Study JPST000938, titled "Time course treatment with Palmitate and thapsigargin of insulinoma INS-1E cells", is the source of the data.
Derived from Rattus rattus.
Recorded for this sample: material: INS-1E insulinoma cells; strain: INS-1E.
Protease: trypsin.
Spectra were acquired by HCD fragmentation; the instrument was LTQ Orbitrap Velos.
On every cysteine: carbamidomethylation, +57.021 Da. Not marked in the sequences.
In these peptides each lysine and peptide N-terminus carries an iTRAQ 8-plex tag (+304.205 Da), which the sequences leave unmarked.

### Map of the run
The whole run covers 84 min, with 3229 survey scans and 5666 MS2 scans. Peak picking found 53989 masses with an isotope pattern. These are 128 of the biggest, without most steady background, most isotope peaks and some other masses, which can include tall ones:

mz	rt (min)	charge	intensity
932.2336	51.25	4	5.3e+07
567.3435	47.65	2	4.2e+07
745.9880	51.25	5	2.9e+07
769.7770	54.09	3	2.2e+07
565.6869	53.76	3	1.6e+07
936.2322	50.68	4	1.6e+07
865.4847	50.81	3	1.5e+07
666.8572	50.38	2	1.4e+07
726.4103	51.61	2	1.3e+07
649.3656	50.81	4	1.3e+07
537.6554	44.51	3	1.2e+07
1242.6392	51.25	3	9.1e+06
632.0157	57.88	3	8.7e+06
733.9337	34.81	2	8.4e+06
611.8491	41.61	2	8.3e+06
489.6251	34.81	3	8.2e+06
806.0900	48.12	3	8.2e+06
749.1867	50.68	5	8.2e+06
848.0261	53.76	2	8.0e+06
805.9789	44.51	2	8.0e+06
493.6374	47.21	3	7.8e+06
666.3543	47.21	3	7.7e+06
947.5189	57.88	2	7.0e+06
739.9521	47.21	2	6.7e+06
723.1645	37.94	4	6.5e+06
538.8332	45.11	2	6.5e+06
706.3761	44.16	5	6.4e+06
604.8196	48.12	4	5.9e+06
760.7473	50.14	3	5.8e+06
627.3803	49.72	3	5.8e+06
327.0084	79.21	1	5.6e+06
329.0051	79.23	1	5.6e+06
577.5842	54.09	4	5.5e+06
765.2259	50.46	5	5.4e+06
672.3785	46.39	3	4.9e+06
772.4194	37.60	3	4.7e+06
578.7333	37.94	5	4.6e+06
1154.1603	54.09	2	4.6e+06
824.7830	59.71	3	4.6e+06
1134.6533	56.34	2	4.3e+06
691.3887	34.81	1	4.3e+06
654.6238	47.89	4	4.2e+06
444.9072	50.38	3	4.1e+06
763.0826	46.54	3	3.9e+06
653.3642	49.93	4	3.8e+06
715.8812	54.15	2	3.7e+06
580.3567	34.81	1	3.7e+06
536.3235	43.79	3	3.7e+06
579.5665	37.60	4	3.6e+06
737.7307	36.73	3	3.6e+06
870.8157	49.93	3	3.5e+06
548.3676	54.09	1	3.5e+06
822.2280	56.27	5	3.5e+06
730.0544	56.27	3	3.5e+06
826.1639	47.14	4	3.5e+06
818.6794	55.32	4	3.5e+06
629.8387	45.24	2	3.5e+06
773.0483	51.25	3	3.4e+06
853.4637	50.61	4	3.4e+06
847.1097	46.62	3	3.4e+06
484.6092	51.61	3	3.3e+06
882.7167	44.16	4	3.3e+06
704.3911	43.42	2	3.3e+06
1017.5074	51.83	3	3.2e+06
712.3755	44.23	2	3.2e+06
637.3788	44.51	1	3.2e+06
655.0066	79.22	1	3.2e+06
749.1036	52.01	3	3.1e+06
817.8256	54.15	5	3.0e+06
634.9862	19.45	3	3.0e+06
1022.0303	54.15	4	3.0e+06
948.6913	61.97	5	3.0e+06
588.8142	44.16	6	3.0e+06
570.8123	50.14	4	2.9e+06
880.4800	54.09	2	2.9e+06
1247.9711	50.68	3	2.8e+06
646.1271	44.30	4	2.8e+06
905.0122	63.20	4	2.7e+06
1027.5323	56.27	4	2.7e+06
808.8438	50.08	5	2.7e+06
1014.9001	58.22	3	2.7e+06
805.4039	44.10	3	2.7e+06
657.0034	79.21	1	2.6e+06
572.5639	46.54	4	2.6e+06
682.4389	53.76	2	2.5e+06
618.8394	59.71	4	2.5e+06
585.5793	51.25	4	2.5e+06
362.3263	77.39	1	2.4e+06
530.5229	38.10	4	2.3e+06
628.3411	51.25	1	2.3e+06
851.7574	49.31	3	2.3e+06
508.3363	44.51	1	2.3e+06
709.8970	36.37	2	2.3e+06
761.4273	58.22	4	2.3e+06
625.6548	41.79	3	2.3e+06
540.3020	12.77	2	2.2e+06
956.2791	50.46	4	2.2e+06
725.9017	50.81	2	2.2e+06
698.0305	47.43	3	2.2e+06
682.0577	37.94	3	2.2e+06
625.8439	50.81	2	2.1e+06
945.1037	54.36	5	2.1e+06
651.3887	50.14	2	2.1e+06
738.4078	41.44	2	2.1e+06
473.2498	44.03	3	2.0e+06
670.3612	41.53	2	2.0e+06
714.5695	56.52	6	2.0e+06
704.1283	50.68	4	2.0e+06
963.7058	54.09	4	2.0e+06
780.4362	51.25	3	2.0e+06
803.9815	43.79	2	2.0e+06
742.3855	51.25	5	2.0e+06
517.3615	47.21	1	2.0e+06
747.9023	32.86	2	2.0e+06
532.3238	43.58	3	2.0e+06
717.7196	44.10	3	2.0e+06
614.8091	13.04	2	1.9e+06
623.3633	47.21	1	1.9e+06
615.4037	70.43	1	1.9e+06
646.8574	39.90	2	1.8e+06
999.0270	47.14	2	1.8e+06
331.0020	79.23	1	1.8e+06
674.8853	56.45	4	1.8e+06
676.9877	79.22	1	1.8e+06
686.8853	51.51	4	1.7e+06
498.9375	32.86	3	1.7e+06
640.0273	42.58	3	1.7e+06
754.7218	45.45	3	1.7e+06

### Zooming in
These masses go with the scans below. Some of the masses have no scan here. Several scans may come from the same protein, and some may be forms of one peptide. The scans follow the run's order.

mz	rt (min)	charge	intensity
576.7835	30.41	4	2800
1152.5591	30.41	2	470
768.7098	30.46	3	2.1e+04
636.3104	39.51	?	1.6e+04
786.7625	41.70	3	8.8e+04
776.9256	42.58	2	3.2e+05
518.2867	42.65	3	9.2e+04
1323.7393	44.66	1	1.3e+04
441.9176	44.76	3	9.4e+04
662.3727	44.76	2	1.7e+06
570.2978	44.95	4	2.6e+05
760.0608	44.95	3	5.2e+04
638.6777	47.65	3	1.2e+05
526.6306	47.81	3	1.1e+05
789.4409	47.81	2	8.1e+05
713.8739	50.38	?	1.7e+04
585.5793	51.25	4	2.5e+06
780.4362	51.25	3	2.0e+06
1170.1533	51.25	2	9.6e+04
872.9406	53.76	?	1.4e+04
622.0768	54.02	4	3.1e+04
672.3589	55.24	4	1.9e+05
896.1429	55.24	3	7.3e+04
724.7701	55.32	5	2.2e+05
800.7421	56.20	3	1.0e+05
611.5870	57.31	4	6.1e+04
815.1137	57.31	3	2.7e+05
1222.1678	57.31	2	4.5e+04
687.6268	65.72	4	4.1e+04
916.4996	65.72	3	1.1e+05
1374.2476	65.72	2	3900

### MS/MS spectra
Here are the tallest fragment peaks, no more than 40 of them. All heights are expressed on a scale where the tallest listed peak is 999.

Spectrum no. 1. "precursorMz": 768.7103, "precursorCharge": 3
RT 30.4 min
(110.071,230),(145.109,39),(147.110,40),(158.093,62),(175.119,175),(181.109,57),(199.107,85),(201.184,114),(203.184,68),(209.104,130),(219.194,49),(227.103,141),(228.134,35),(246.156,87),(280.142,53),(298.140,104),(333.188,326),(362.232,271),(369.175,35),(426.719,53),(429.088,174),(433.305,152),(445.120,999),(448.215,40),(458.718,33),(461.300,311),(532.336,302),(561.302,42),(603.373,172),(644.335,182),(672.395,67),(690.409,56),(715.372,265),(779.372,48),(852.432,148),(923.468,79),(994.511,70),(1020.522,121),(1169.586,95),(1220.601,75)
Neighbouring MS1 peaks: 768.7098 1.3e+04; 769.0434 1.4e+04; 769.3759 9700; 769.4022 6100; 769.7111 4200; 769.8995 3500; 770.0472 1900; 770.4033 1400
Potential peptides:
1) GVAASTNDPEAAHAM(ox)LDSAR	0.99
Source protein: Talin 2 (Tln2, D3ZA84, Rattus norvegicus)
Assigned peaks:
110.071	imm H
158.093	y1-NH3
175.119	y1
181.109	int(AH-CO)
199.107	int(PE-CO)
209.104	int(AH)
227.103	int(PE)
246.156	y2
280.142	int(AAH)
298.140	int(PEA)
333.188	y3
362.232	b1
369.175	int(PEAA)
426.719	y8-CH4SO++
433.305	a2
448.215	y4
458.718	y8++
461.300	b2
532.336	b3
561.302	y5
603.373	b4
644.335	y6-CH4SO
672.395	b5-H2O
690.409	b5
715.372	y7-CH4SO
779.372	y7
852.432	y8-CH4SO
923.468	y9-CH4SO
994.511	y10-CH4SO
1020.522	b8
1220.601	y12-CH4SO

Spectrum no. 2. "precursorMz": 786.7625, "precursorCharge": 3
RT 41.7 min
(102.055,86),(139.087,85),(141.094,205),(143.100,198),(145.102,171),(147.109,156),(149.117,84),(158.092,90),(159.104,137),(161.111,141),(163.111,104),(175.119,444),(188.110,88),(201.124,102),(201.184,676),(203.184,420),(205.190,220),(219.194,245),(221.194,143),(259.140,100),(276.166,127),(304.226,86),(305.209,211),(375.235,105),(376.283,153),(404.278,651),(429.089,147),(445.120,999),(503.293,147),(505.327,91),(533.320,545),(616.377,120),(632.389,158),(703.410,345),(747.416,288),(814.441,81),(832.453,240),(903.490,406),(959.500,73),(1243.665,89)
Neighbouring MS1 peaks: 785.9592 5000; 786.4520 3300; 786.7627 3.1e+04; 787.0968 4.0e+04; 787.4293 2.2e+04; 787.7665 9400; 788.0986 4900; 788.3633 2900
Potential peptides:
1) VEVDM(ox)EKAESLQVTR	0.99
Source protein: Vesicle-fusing ATPase (Nsf, Q9QUL6, Rattus norvegicus)
Assigned peaks:
102.055	imm E
158.092	y1-NH3
175.119	y1
201.124	int(SL)
259.140	y2-NH3
276.166	y2
305.209	tag ion
375.235	y3
376.283	a1
404.278	b1
503.293	y4
505.327	a2
533.320	b2
616.377	y5
632.389	b3
703.410	y6
747.416	b4
814.441	y7-H2O
832.453	y7
903.490	y8
959.500	b6-CH4SO

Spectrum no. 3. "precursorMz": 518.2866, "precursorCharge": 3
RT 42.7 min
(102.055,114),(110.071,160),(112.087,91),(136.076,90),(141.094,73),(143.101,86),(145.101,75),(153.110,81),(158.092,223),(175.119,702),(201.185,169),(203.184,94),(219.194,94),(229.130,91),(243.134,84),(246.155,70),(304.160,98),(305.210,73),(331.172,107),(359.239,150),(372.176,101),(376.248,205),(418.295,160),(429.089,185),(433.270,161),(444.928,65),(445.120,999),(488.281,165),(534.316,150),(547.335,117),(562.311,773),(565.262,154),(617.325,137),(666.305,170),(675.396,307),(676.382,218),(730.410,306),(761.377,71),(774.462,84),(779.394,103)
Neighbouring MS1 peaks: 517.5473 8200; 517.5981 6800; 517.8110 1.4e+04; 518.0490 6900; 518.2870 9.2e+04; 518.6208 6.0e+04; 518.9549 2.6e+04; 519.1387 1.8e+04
Potential peptides:
1) AGELVLTSESSR	0.99
Source protein: Large ribosomal subunit protein mL62 (Mrpl58, A0A8I6GEF9, Rattus norvegicus)
Assigned peaks:
102.055	imm E
112.087	imm R-NH3
158.092	y1-NH3
175.119	y1
243.134	int(EL)
305.210	tag ion
331.172	y3-H2O
376.248	b1
433.270	b2
534.316	a3
562.311	b3
565.262	y5
666.305	y6
675.396	b4
761.377	y7-H2O
774.462	b5
779.394	y7

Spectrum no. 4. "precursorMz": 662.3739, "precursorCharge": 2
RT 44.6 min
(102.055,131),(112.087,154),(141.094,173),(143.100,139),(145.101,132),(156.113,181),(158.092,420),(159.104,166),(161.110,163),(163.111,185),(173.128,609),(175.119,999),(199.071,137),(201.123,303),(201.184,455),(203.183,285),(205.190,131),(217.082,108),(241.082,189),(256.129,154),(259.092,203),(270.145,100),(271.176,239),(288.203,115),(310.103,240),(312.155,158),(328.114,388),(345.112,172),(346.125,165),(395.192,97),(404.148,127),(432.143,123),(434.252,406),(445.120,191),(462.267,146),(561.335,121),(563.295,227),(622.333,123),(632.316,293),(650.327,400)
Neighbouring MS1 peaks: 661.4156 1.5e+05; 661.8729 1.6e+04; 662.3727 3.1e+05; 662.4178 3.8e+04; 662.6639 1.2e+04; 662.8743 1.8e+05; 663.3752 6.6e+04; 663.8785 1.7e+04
Potential peptides:
1) EESIVSSLR	0.99
Source protein: ADP-ribosylation factor GTPase-activating protein 3 (Arfgap3, Q4KLN7, Rattus norvegicus)
Assigned peaks:
102.055	imm E
112.087	imm R-NH3
158.092	y1-NH3
175.119	y1
271.176	y2-NH3
288.203	y2
434.252	b1
462.267	y4
561.335	y5
563.295	b2
622.333	a3
632.316	b3-H2O
650.327	b3

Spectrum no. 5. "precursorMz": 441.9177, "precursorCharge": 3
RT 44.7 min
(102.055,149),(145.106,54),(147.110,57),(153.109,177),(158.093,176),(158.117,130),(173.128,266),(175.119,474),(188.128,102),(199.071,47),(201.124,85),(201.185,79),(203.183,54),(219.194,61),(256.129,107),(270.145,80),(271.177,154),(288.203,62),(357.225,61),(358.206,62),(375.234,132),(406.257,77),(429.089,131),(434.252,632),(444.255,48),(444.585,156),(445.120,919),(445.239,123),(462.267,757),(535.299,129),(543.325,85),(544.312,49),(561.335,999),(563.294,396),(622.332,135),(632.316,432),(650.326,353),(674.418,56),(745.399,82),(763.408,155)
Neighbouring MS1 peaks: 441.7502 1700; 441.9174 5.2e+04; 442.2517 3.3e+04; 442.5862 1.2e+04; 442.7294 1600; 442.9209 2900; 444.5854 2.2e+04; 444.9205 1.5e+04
Same neutral mass as scan 4, in a different charge state and at about the same time. Recurring here: scan 4's b1, b2, b3, y1, y2, y4 and y5.
Potential peptides:
1) EESIVSSLR	0.99
Source protein: ADP-ribosylation factor GTPase-activating protein 3 (Arfgap3, Q4KLN7, Rattus norvegicus)
Assigned peaks:
102.055	imm E
158.093	y1-NH3
173.128	int(SI-CO)
175.119	y1
201.124	int(SI)
271.177	y2-NH3
288.203	y2
357.225	y3-H2O
358.206	y3-NH3
375.234	y3
406.257	a1
434.252	b1
444.255	y4-H2O
445.239	y4-NH3
462.267	y4
535.299	a2
543.325	y5-H2O
544.312	y5-NH3
561.335	y5
563.294	b2
622.332	a3
632.316	b3-H2O
650.326	b3
674.418	y6
745.399	b4-H2O
763.408	b4

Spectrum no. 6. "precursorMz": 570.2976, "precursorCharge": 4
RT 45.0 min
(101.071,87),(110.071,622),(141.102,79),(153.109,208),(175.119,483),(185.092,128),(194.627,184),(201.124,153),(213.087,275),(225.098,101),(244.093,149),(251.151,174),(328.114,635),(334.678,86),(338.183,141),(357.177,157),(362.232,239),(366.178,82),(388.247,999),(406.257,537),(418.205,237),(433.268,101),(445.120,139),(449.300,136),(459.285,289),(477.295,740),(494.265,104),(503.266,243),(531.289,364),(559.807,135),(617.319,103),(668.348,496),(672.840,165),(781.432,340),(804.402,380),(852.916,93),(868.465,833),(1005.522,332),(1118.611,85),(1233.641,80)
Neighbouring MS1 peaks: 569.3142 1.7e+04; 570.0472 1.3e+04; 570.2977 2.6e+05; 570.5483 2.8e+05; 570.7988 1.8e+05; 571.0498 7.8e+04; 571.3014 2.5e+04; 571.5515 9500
Potential peptides:
1) TAPDDLQDLHSLHLQDR	0.99
Source protein: Calpain-5 (Capn5, Q8R4C0, Rattus norvegicus)
Assigned peaks:
101.071	imm Q
110.071	imm H
175.119	y1
185.092	int(PD-CO)
201.124	int(SL)
213.087	int(PD)
225.098	int(HS)
244.093	int(QD)
251.151	int(LH)
328.114	int(PDD)
334.678	y5++
338.183	int(LHS)
357.177	int(DLQ)
366.178	int(DLH)
406.257	b1
418.205	y3
449.300	a2
459.285	b2-H2O
477.295	b2
494.265	y8-H2O++
503.266	y8++
531.289	y4
559.807	y9++
617.319	y10++
668.348	y5
672.840	y11-NH3++
781.432	y6
804.402	b5
852.916	y14++
868.465	y7
1005.522	y8
1118.611	y9
1233.641	y10

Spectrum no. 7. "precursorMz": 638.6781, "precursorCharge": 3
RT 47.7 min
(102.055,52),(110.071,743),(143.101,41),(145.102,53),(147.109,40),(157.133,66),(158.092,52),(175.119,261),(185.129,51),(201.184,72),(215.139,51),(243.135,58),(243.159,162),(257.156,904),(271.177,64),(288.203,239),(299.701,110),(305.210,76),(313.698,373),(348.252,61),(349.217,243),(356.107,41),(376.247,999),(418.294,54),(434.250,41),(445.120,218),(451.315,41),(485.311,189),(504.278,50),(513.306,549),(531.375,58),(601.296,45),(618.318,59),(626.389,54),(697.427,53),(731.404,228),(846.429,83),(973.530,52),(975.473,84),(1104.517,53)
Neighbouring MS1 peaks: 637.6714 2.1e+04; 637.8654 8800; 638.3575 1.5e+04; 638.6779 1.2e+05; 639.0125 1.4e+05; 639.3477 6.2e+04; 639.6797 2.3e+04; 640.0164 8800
Potential peptides:
1) AHLALEEDLNSEIR	0.99
Source protein: Transcriptional regulator ATRX (Atrx, A0A8I6GFB1, Rattus norvegicus)
Assigned peaks:
102.055	imm E
110.071	imm H
157.133	int(LA-CO)
158.092	y1-NH3
175.119	y1
185.129	int(LA)
215.139	int(LE-CO)
243.135	int(LE)
257.156	b2++
271.177	y2-NH3
288.203	y2
305.210	tag ion
313.698	b3++
348.252	a1
349.217	b4++
376.247	b1
485.311	a2
504.278	y4
513.306	b2
601.296	y5-NH3
618.318	y5
626.389	b3
697.427	b4
731.404	y6
846.429	y7
975.473	y8
1104.517	y9

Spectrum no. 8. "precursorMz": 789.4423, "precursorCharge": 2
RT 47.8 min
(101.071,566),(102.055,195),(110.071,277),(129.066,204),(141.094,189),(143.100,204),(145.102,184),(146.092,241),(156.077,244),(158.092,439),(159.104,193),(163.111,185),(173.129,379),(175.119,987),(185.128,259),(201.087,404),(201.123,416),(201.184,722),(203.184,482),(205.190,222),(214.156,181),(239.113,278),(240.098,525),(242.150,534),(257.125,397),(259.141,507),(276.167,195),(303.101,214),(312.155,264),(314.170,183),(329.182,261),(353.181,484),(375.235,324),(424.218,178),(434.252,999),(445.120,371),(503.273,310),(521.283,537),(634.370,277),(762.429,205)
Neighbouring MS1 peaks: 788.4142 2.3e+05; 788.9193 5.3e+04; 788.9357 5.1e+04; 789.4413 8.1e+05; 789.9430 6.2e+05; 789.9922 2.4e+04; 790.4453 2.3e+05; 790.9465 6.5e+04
Potential peptides:
1) ESLQQLAEVTR	0.99
Source protein: Glucosidase 2 subunit beta (Prkcsh, F7EM53, Rattus norvegicus)
Assigned peaks:
101.071	imm Q
102.055	imm E
158.092	y1-NH3
175.119	y1
259.141	y2-NH3
276.167	y2
314.170	int(LAE)
329.182	int(SLQ)
375.235	y3
434.252	b1
503.273	b2-H2O
521.283	b2
634.370	b3
762.429	b4

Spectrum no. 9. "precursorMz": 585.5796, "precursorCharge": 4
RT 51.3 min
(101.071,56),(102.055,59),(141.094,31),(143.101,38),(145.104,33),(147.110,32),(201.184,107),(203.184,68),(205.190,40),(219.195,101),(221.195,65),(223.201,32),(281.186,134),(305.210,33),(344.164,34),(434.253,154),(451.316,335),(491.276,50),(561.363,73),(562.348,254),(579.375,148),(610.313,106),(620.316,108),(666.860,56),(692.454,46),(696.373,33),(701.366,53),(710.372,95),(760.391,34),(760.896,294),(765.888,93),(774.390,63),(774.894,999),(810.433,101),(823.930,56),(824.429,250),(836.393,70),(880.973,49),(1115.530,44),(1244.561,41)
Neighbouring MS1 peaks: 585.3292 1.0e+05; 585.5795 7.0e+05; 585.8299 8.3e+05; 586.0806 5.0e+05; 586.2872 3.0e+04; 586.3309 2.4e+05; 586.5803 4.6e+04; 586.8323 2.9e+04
Potential peptides:
1) EGESEINRISEVLQK	0.99
Source protein: Cytoskeleton-associated protein 4 (Ckap4, D3ZH41, Rattus norvegicus)
Assigned peaks:
101.071	imm Q
102.055	imm E
305.210	tag ion
434.253	b1
451.316	y1
491.276	b2
561.363	y2-H2O
562.348	y2-NH3
579.375	y2
610.313	b8++
620.316	b3
666.860	b9++
692.454	y3
701.366	b10-H2O++
710.372	b10++
765.888	b11-H2O++
774.894	b11++
824.429	b12++
836.393	b5
880.973	b13++

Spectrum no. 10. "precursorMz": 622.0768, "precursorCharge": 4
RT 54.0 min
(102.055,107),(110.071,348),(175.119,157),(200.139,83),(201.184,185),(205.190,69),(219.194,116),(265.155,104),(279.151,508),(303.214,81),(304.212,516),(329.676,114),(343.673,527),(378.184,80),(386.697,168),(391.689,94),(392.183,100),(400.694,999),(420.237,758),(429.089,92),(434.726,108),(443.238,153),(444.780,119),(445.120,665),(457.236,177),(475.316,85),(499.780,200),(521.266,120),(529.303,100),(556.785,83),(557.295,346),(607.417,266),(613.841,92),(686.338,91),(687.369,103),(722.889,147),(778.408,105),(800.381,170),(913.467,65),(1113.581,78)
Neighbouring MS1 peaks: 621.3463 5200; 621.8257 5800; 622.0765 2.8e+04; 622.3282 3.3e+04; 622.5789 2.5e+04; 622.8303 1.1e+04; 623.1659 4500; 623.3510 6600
Potential peptides:
1) DHENIQAFLDEFDKR	0.99
Source protein: Poly [ADP-ribose] polymerase (Parp14, F1LZ05, Rattus norvegicus)
Assigned peaks:
102.055	imm E
110.071	imm H
175.119	y1
279.151	b2++
304.212	y2++
343.673	b3++
391.689	b4-H2O++
392.183	b4-NH3++
400.694	b4++
420.237	b1
457.236	b5++
499.780	y5++
521.266	b6++
529.303	a2
556.785	b7++
557.295	b2
607.417	y2
613.841	y7++
686.338	b3
687.369	y8++
722.889	y9++
778.408	y10-NH3++
800.381	b4
913.467	b5
1113.581	y6

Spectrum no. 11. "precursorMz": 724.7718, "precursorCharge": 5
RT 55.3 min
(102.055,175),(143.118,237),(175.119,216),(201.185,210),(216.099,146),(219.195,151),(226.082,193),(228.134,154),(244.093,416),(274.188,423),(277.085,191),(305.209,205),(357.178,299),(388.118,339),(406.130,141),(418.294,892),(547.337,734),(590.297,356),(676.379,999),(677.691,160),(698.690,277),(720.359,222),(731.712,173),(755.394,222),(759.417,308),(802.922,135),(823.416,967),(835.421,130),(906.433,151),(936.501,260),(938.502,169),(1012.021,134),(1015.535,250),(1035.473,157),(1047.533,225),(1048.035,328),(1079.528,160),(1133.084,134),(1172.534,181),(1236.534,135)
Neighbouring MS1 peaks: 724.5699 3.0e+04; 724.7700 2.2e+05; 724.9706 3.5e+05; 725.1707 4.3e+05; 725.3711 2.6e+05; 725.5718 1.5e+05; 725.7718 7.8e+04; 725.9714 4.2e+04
Potential peptides:
1) LEEM(ox)INELAVAMTAVKHEQEYM(diox)EVR	0.25
2) LEEM(ox)INELAVAM(diox)TAVKHEQEYMEVR	0.15
Source protein: Transmembrane emp24 domain-containing protein 2 (Tmed2, Q63524, Rattus norvegicus), if the peptide is right
Assigned peaks, assuming the first:
102.055	imm E
175.119	y1
216.099	int(NE-CO)
226.082	int(NE-H2O)
228.134	int(IN)
244.093	int(NE)
274.188	y2
277.085	int(EM(ox))
305.209	tag ion
357.178	int(INE)
388.118	int(EEM(ox)-H2O)
406.130	int(EEM(ox))
418.294	b1
547.337	b2
676.379	b3
759.417	b4-CH4SO
823.416	b4
936.501	b5
1079.528	y15++

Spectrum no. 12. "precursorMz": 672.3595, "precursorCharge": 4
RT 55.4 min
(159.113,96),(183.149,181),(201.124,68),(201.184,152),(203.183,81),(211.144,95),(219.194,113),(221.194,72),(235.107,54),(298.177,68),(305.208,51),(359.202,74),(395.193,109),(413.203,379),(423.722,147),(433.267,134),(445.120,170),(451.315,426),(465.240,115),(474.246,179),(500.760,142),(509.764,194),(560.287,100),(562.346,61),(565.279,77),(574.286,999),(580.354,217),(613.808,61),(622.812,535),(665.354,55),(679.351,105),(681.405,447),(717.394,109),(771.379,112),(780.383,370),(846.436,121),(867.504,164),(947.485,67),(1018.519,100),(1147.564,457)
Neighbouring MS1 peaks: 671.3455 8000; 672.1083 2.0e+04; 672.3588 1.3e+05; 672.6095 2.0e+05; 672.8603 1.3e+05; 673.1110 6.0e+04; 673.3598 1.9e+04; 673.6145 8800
Potential peptides:
1) QFHETAEPISDFLSVTEK	0.99
Source protein: Microtubule-actin cross-linking factor 1 (Macf1, D3ZHV2, Rattus norvegicus)
Assigned peaks:
183.149	int(PI-CO)
201.124	int(IS)
211.144	int(PI)
298.177	int(PIS)
305.208	tag ion
359.202	b3++
413.203	int(PISD)
423.722	b4++
433.267	b1
451.315	y1
465.240	b5-H2O++
474.246	b5++
500.760	b6-H2O++
509.764	b6++
562.346	y2-H2O
565.279	b7-H2O++
574.286	b7++
613.808	b8-H2O++
622.812	b8++
665.354	y9++
679.351	b9++
681.405	y3
717.394	b3
771.379	b11-H2O++
780.383	b11++
846.436	b4
867.504	y5
947.485	b5
1018.519	b6
1147.564	b7

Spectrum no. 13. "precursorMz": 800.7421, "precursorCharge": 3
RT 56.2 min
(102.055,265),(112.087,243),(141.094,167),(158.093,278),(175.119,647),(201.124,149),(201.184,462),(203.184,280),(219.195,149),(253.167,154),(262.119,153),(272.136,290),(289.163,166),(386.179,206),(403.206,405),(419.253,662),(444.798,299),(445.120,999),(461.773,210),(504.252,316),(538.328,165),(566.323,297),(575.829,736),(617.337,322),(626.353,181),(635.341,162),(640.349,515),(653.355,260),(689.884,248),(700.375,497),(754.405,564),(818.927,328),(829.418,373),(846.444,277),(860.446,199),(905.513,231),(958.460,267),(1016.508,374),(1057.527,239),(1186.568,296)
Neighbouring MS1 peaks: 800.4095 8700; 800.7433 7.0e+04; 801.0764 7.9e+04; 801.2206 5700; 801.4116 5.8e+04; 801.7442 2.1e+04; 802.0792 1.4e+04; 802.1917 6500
Potential peptides:
1) NFSLRIDEVEEM(ox)LTNNR	0.99
Source protein: NADH dehydrogenase [ubiquinone] iron-sulfur protein 2, mitochondrial (Ndufs2, Q641Y2, Rattus norvegicus)
Assigned peaks:
102.055	imm E
112.087	imm R-NH3
158.093	y1-NH3
175.119	y1
201.124	int(SL)
272.136	y2-NH3
289.163	y2
386.179	y3-NH3
403.206	y3
419.253	b1
461.773	b5++
504.252	y4
538.328	a2
566.323	b2
575.829	b7++
617.337	y5
635.341	b3-H2O
640.349	b8++
653.355	b3
689.884	b9++
700.375	y6-CH4SO
754.405	b10++
818.927	b11++
829.418	y7-CH4SO
905.513	b5-NH3
958.460	y8-CH4SO
1057.527	y9-CH4SO
1186.568	y10-CH4SO

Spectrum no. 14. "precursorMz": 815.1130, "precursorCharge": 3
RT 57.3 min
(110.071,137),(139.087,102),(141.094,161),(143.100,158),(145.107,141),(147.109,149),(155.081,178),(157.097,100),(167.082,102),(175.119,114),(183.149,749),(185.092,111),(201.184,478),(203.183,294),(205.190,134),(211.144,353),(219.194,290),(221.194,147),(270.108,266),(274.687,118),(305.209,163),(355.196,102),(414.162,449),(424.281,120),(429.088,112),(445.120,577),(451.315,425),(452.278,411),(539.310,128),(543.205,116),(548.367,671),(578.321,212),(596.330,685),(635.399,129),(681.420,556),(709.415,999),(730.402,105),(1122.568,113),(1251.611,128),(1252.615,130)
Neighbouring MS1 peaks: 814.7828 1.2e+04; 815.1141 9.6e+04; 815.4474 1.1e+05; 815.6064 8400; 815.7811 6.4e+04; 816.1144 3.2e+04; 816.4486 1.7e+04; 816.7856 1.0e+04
Potential peptides:
1) FSGLPSNDEPILSFSPK	0.99
Source protein: Phosphatidylinositol 4-phosphate 3-kinase C2 domain-containing subunit alpha (Pik3c2a, D3ZTF6, Rattus norvegicus)
Assigned peaks:
274.687	y2++
305.209	tag ion
355.196	int(SGLP)
414.162	int(PSND)
424.281	a1
451.315	y1
452.278	b1
539.310	b2
543.205	int(PSNDE)
548.367	y2
578.321	b3-H2O
596.330	b3
635.399	y3
681.420	a4
709.415	b4
1122.568	b8
1251.611	b9
1252.615	b9 M+1

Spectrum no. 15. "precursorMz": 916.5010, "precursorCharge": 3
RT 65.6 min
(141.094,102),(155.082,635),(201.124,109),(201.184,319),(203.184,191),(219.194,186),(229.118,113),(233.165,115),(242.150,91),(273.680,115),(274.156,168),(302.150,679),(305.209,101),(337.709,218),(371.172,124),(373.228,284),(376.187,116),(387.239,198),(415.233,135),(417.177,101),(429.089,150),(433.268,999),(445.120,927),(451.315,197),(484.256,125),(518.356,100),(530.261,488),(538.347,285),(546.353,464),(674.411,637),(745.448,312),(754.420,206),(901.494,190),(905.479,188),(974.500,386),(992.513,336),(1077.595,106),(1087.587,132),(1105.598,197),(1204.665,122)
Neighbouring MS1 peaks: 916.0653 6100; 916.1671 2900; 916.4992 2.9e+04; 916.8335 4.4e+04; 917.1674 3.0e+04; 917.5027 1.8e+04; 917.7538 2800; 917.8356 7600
Potential peptides:
1) QLQACSLVPGFIDIFSESK	0.99
Source protein: Zinc finger ZZ-type and EF-hand domain containing 1 (Zzef1, D3ZG78, Rattus norvegicus)
Assigned peaks:
155.082	int(PG)
201.124	int(SL)
229.118	int(ID)
242.150	int(LQ)
302.150	int(PGF)
305.209	tag ion
376.187	int(FID)
415.233	int(PGFI)
433.268	b1
451.315	y1
518.356	a2
530.261	int(PGFID)
538.347	y2
546.353	b2
674.411	b3
745.448	b4
754.420	y4
901.494	y5
905.479	b5
974.500	b6-H2O
992.513	b6
1077.595	a7
1087.587	b7-H2O
1105.598	b7
1204.665	b8

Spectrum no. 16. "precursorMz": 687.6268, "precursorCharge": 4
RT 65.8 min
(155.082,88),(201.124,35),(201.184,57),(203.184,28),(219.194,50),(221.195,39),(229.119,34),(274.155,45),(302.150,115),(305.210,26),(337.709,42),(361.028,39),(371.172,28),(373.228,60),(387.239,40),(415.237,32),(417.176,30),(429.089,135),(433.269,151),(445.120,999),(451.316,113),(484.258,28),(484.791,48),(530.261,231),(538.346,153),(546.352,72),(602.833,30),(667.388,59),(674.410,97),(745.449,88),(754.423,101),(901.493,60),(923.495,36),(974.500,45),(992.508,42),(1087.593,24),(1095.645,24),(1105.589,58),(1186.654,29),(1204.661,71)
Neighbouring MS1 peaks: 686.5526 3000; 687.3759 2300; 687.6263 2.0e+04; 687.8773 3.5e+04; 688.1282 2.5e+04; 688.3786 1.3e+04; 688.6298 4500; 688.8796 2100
The same neutral mass as scan 15, at another charge and at about the same time. Recurring here: scan 15's b4, b6, b7, b8, y1, y2, y4 and y5.
Potential peptides:
1) QLQACSLVPGFIDIFSESK	0.99
Source protein: Zinc finger ZZ-type and EF-hand domain containing 1 (Zzef1, D3ZG78, Rattus norvegicus)
Assigned peaks:
302.150	int(PGF)
305.210	tag ion
415.237	int(PGFI)
433.269	b1
451.316	y1
530.261	int(PGFID)
538.346	y2
546.352	b2
667.388	y3
674.410	b3
745.449	b4
754.423	y4
901.493	y5
974.500	b6-H2O
992.508	b6
1105.589	b7
1186.654	b8-H2O
1204.661	b8

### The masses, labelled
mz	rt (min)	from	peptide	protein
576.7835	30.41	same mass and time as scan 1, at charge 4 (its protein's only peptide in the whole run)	GVAASTNDPEAAHAM(ox)LDSAR	Tln2 (rests on one peptide)
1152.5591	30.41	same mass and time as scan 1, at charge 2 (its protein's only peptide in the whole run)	GVAASTNDPEAAHAM(ox)LDSAR	Tln2 (rests on one peptide)
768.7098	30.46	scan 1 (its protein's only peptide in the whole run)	GVAASTNDPEAAHAM(ox)LDSAR	Tln2 (rests on one peptide)
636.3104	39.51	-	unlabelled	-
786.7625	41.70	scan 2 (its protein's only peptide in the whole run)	VEVDM(ox)EKAESLQVTR	Nsf (rests on one peptide)
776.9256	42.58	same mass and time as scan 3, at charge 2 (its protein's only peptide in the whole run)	AGELVLTSESSR	Mrpl58 (rests on one peptide)
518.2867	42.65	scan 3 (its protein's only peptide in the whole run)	AGELVLTSESSR	Mrpl58 (rests on one peptide)
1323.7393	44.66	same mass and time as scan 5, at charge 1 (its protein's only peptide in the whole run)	EESIVSSLR	Arfgap3 (rests on one peptide)
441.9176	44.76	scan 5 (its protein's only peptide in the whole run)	EESIVSSLR	Arfgap3 (rests on one peptide)
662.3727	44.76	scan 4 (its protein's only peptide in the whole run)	EESIVSSLR	Arfgap3 (rests on one peptide)
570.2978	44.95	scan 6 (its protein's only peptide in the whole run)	TAPDDLQDLHSLHLQDR	Capn5 (rests on one peptide)
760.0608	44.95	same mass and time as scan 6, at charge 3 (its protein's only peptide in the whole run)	TAPDDLQDLHSLHLQDR	Capn5 (rests on one peptide)
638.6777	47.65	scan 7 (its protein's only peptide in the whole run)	AHLALEEDLNSEIR	Atrx (rests on one peptide)
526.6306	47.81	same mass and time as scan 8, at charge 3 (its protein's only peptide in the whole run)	ESLQQLAEVTR	Prkcsh (rests on one peptide)
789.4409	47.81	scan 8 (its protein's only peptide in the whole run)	ESLQQLAEVTR	Prkcsh (rests on one peptide)
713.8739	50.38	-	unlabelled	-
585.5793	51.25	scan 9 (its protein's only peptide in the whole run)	EGESEINRISEVLQK	Ckap4 (rests on one peptide)
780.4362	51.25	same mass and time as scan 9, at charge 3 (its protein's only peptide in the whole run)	EGESEINRISEVLQK	Ckap4 (rests on one peptide)
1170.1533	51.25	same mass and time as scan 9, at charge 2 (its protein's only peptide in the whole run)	EGESEINRISEVLQK	Ckap4 (rests on one peptide)
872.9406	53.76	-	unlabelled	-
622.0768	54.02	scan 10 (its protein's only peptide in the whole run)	DHENIQAFLDEFDKR	Parp14 (rests on one peptide)
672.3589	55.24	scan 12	QFHETAEPISDFLSVTEK	Macf1
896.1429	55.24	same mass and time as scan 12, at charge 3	QFHETAEPISDFLSVTEK	Macf1
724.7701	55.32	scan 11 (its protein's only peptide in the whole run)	LEEM(ox)INELAVAMTAVKHEQEYM(diox)EVR (only a guess)	Tmed2, if the peptide is right (rests on one peptide)
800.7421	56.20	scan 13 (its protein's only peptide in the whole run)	NFSLRIDEVEEM(ox)LTNNR	Ndufs2 (rests on one peptide)
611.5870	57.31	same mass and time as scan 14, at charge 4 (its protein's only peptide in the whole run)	FSGLPSNDEPILSFSPK	Pik3c2a (rests on one peptide)
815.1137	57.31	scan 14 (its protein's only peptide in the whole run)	FSGLPSNDEPILSFSPK	Pik3c2a (rests on one peptide)
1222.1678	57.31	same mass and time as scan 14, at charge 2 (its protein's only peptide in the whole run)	FSGLPSNDEPILSFSPK	Pik3c2a (rests on one peptide)
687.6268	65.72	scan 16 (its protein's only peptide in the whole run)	QLQACSLVPGFIDIFSESK	Zzef1 (rests on one peptide)
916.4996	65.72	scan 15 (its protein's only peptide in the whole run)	QLQACSLVPGFIDIFSESK	Zzef1 (rests on one peptide)
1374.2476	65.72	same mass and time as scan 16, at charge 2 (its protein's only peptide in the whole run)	QLQACSLVPGFIDIFSESK	Zzef1 (rests on one peptide)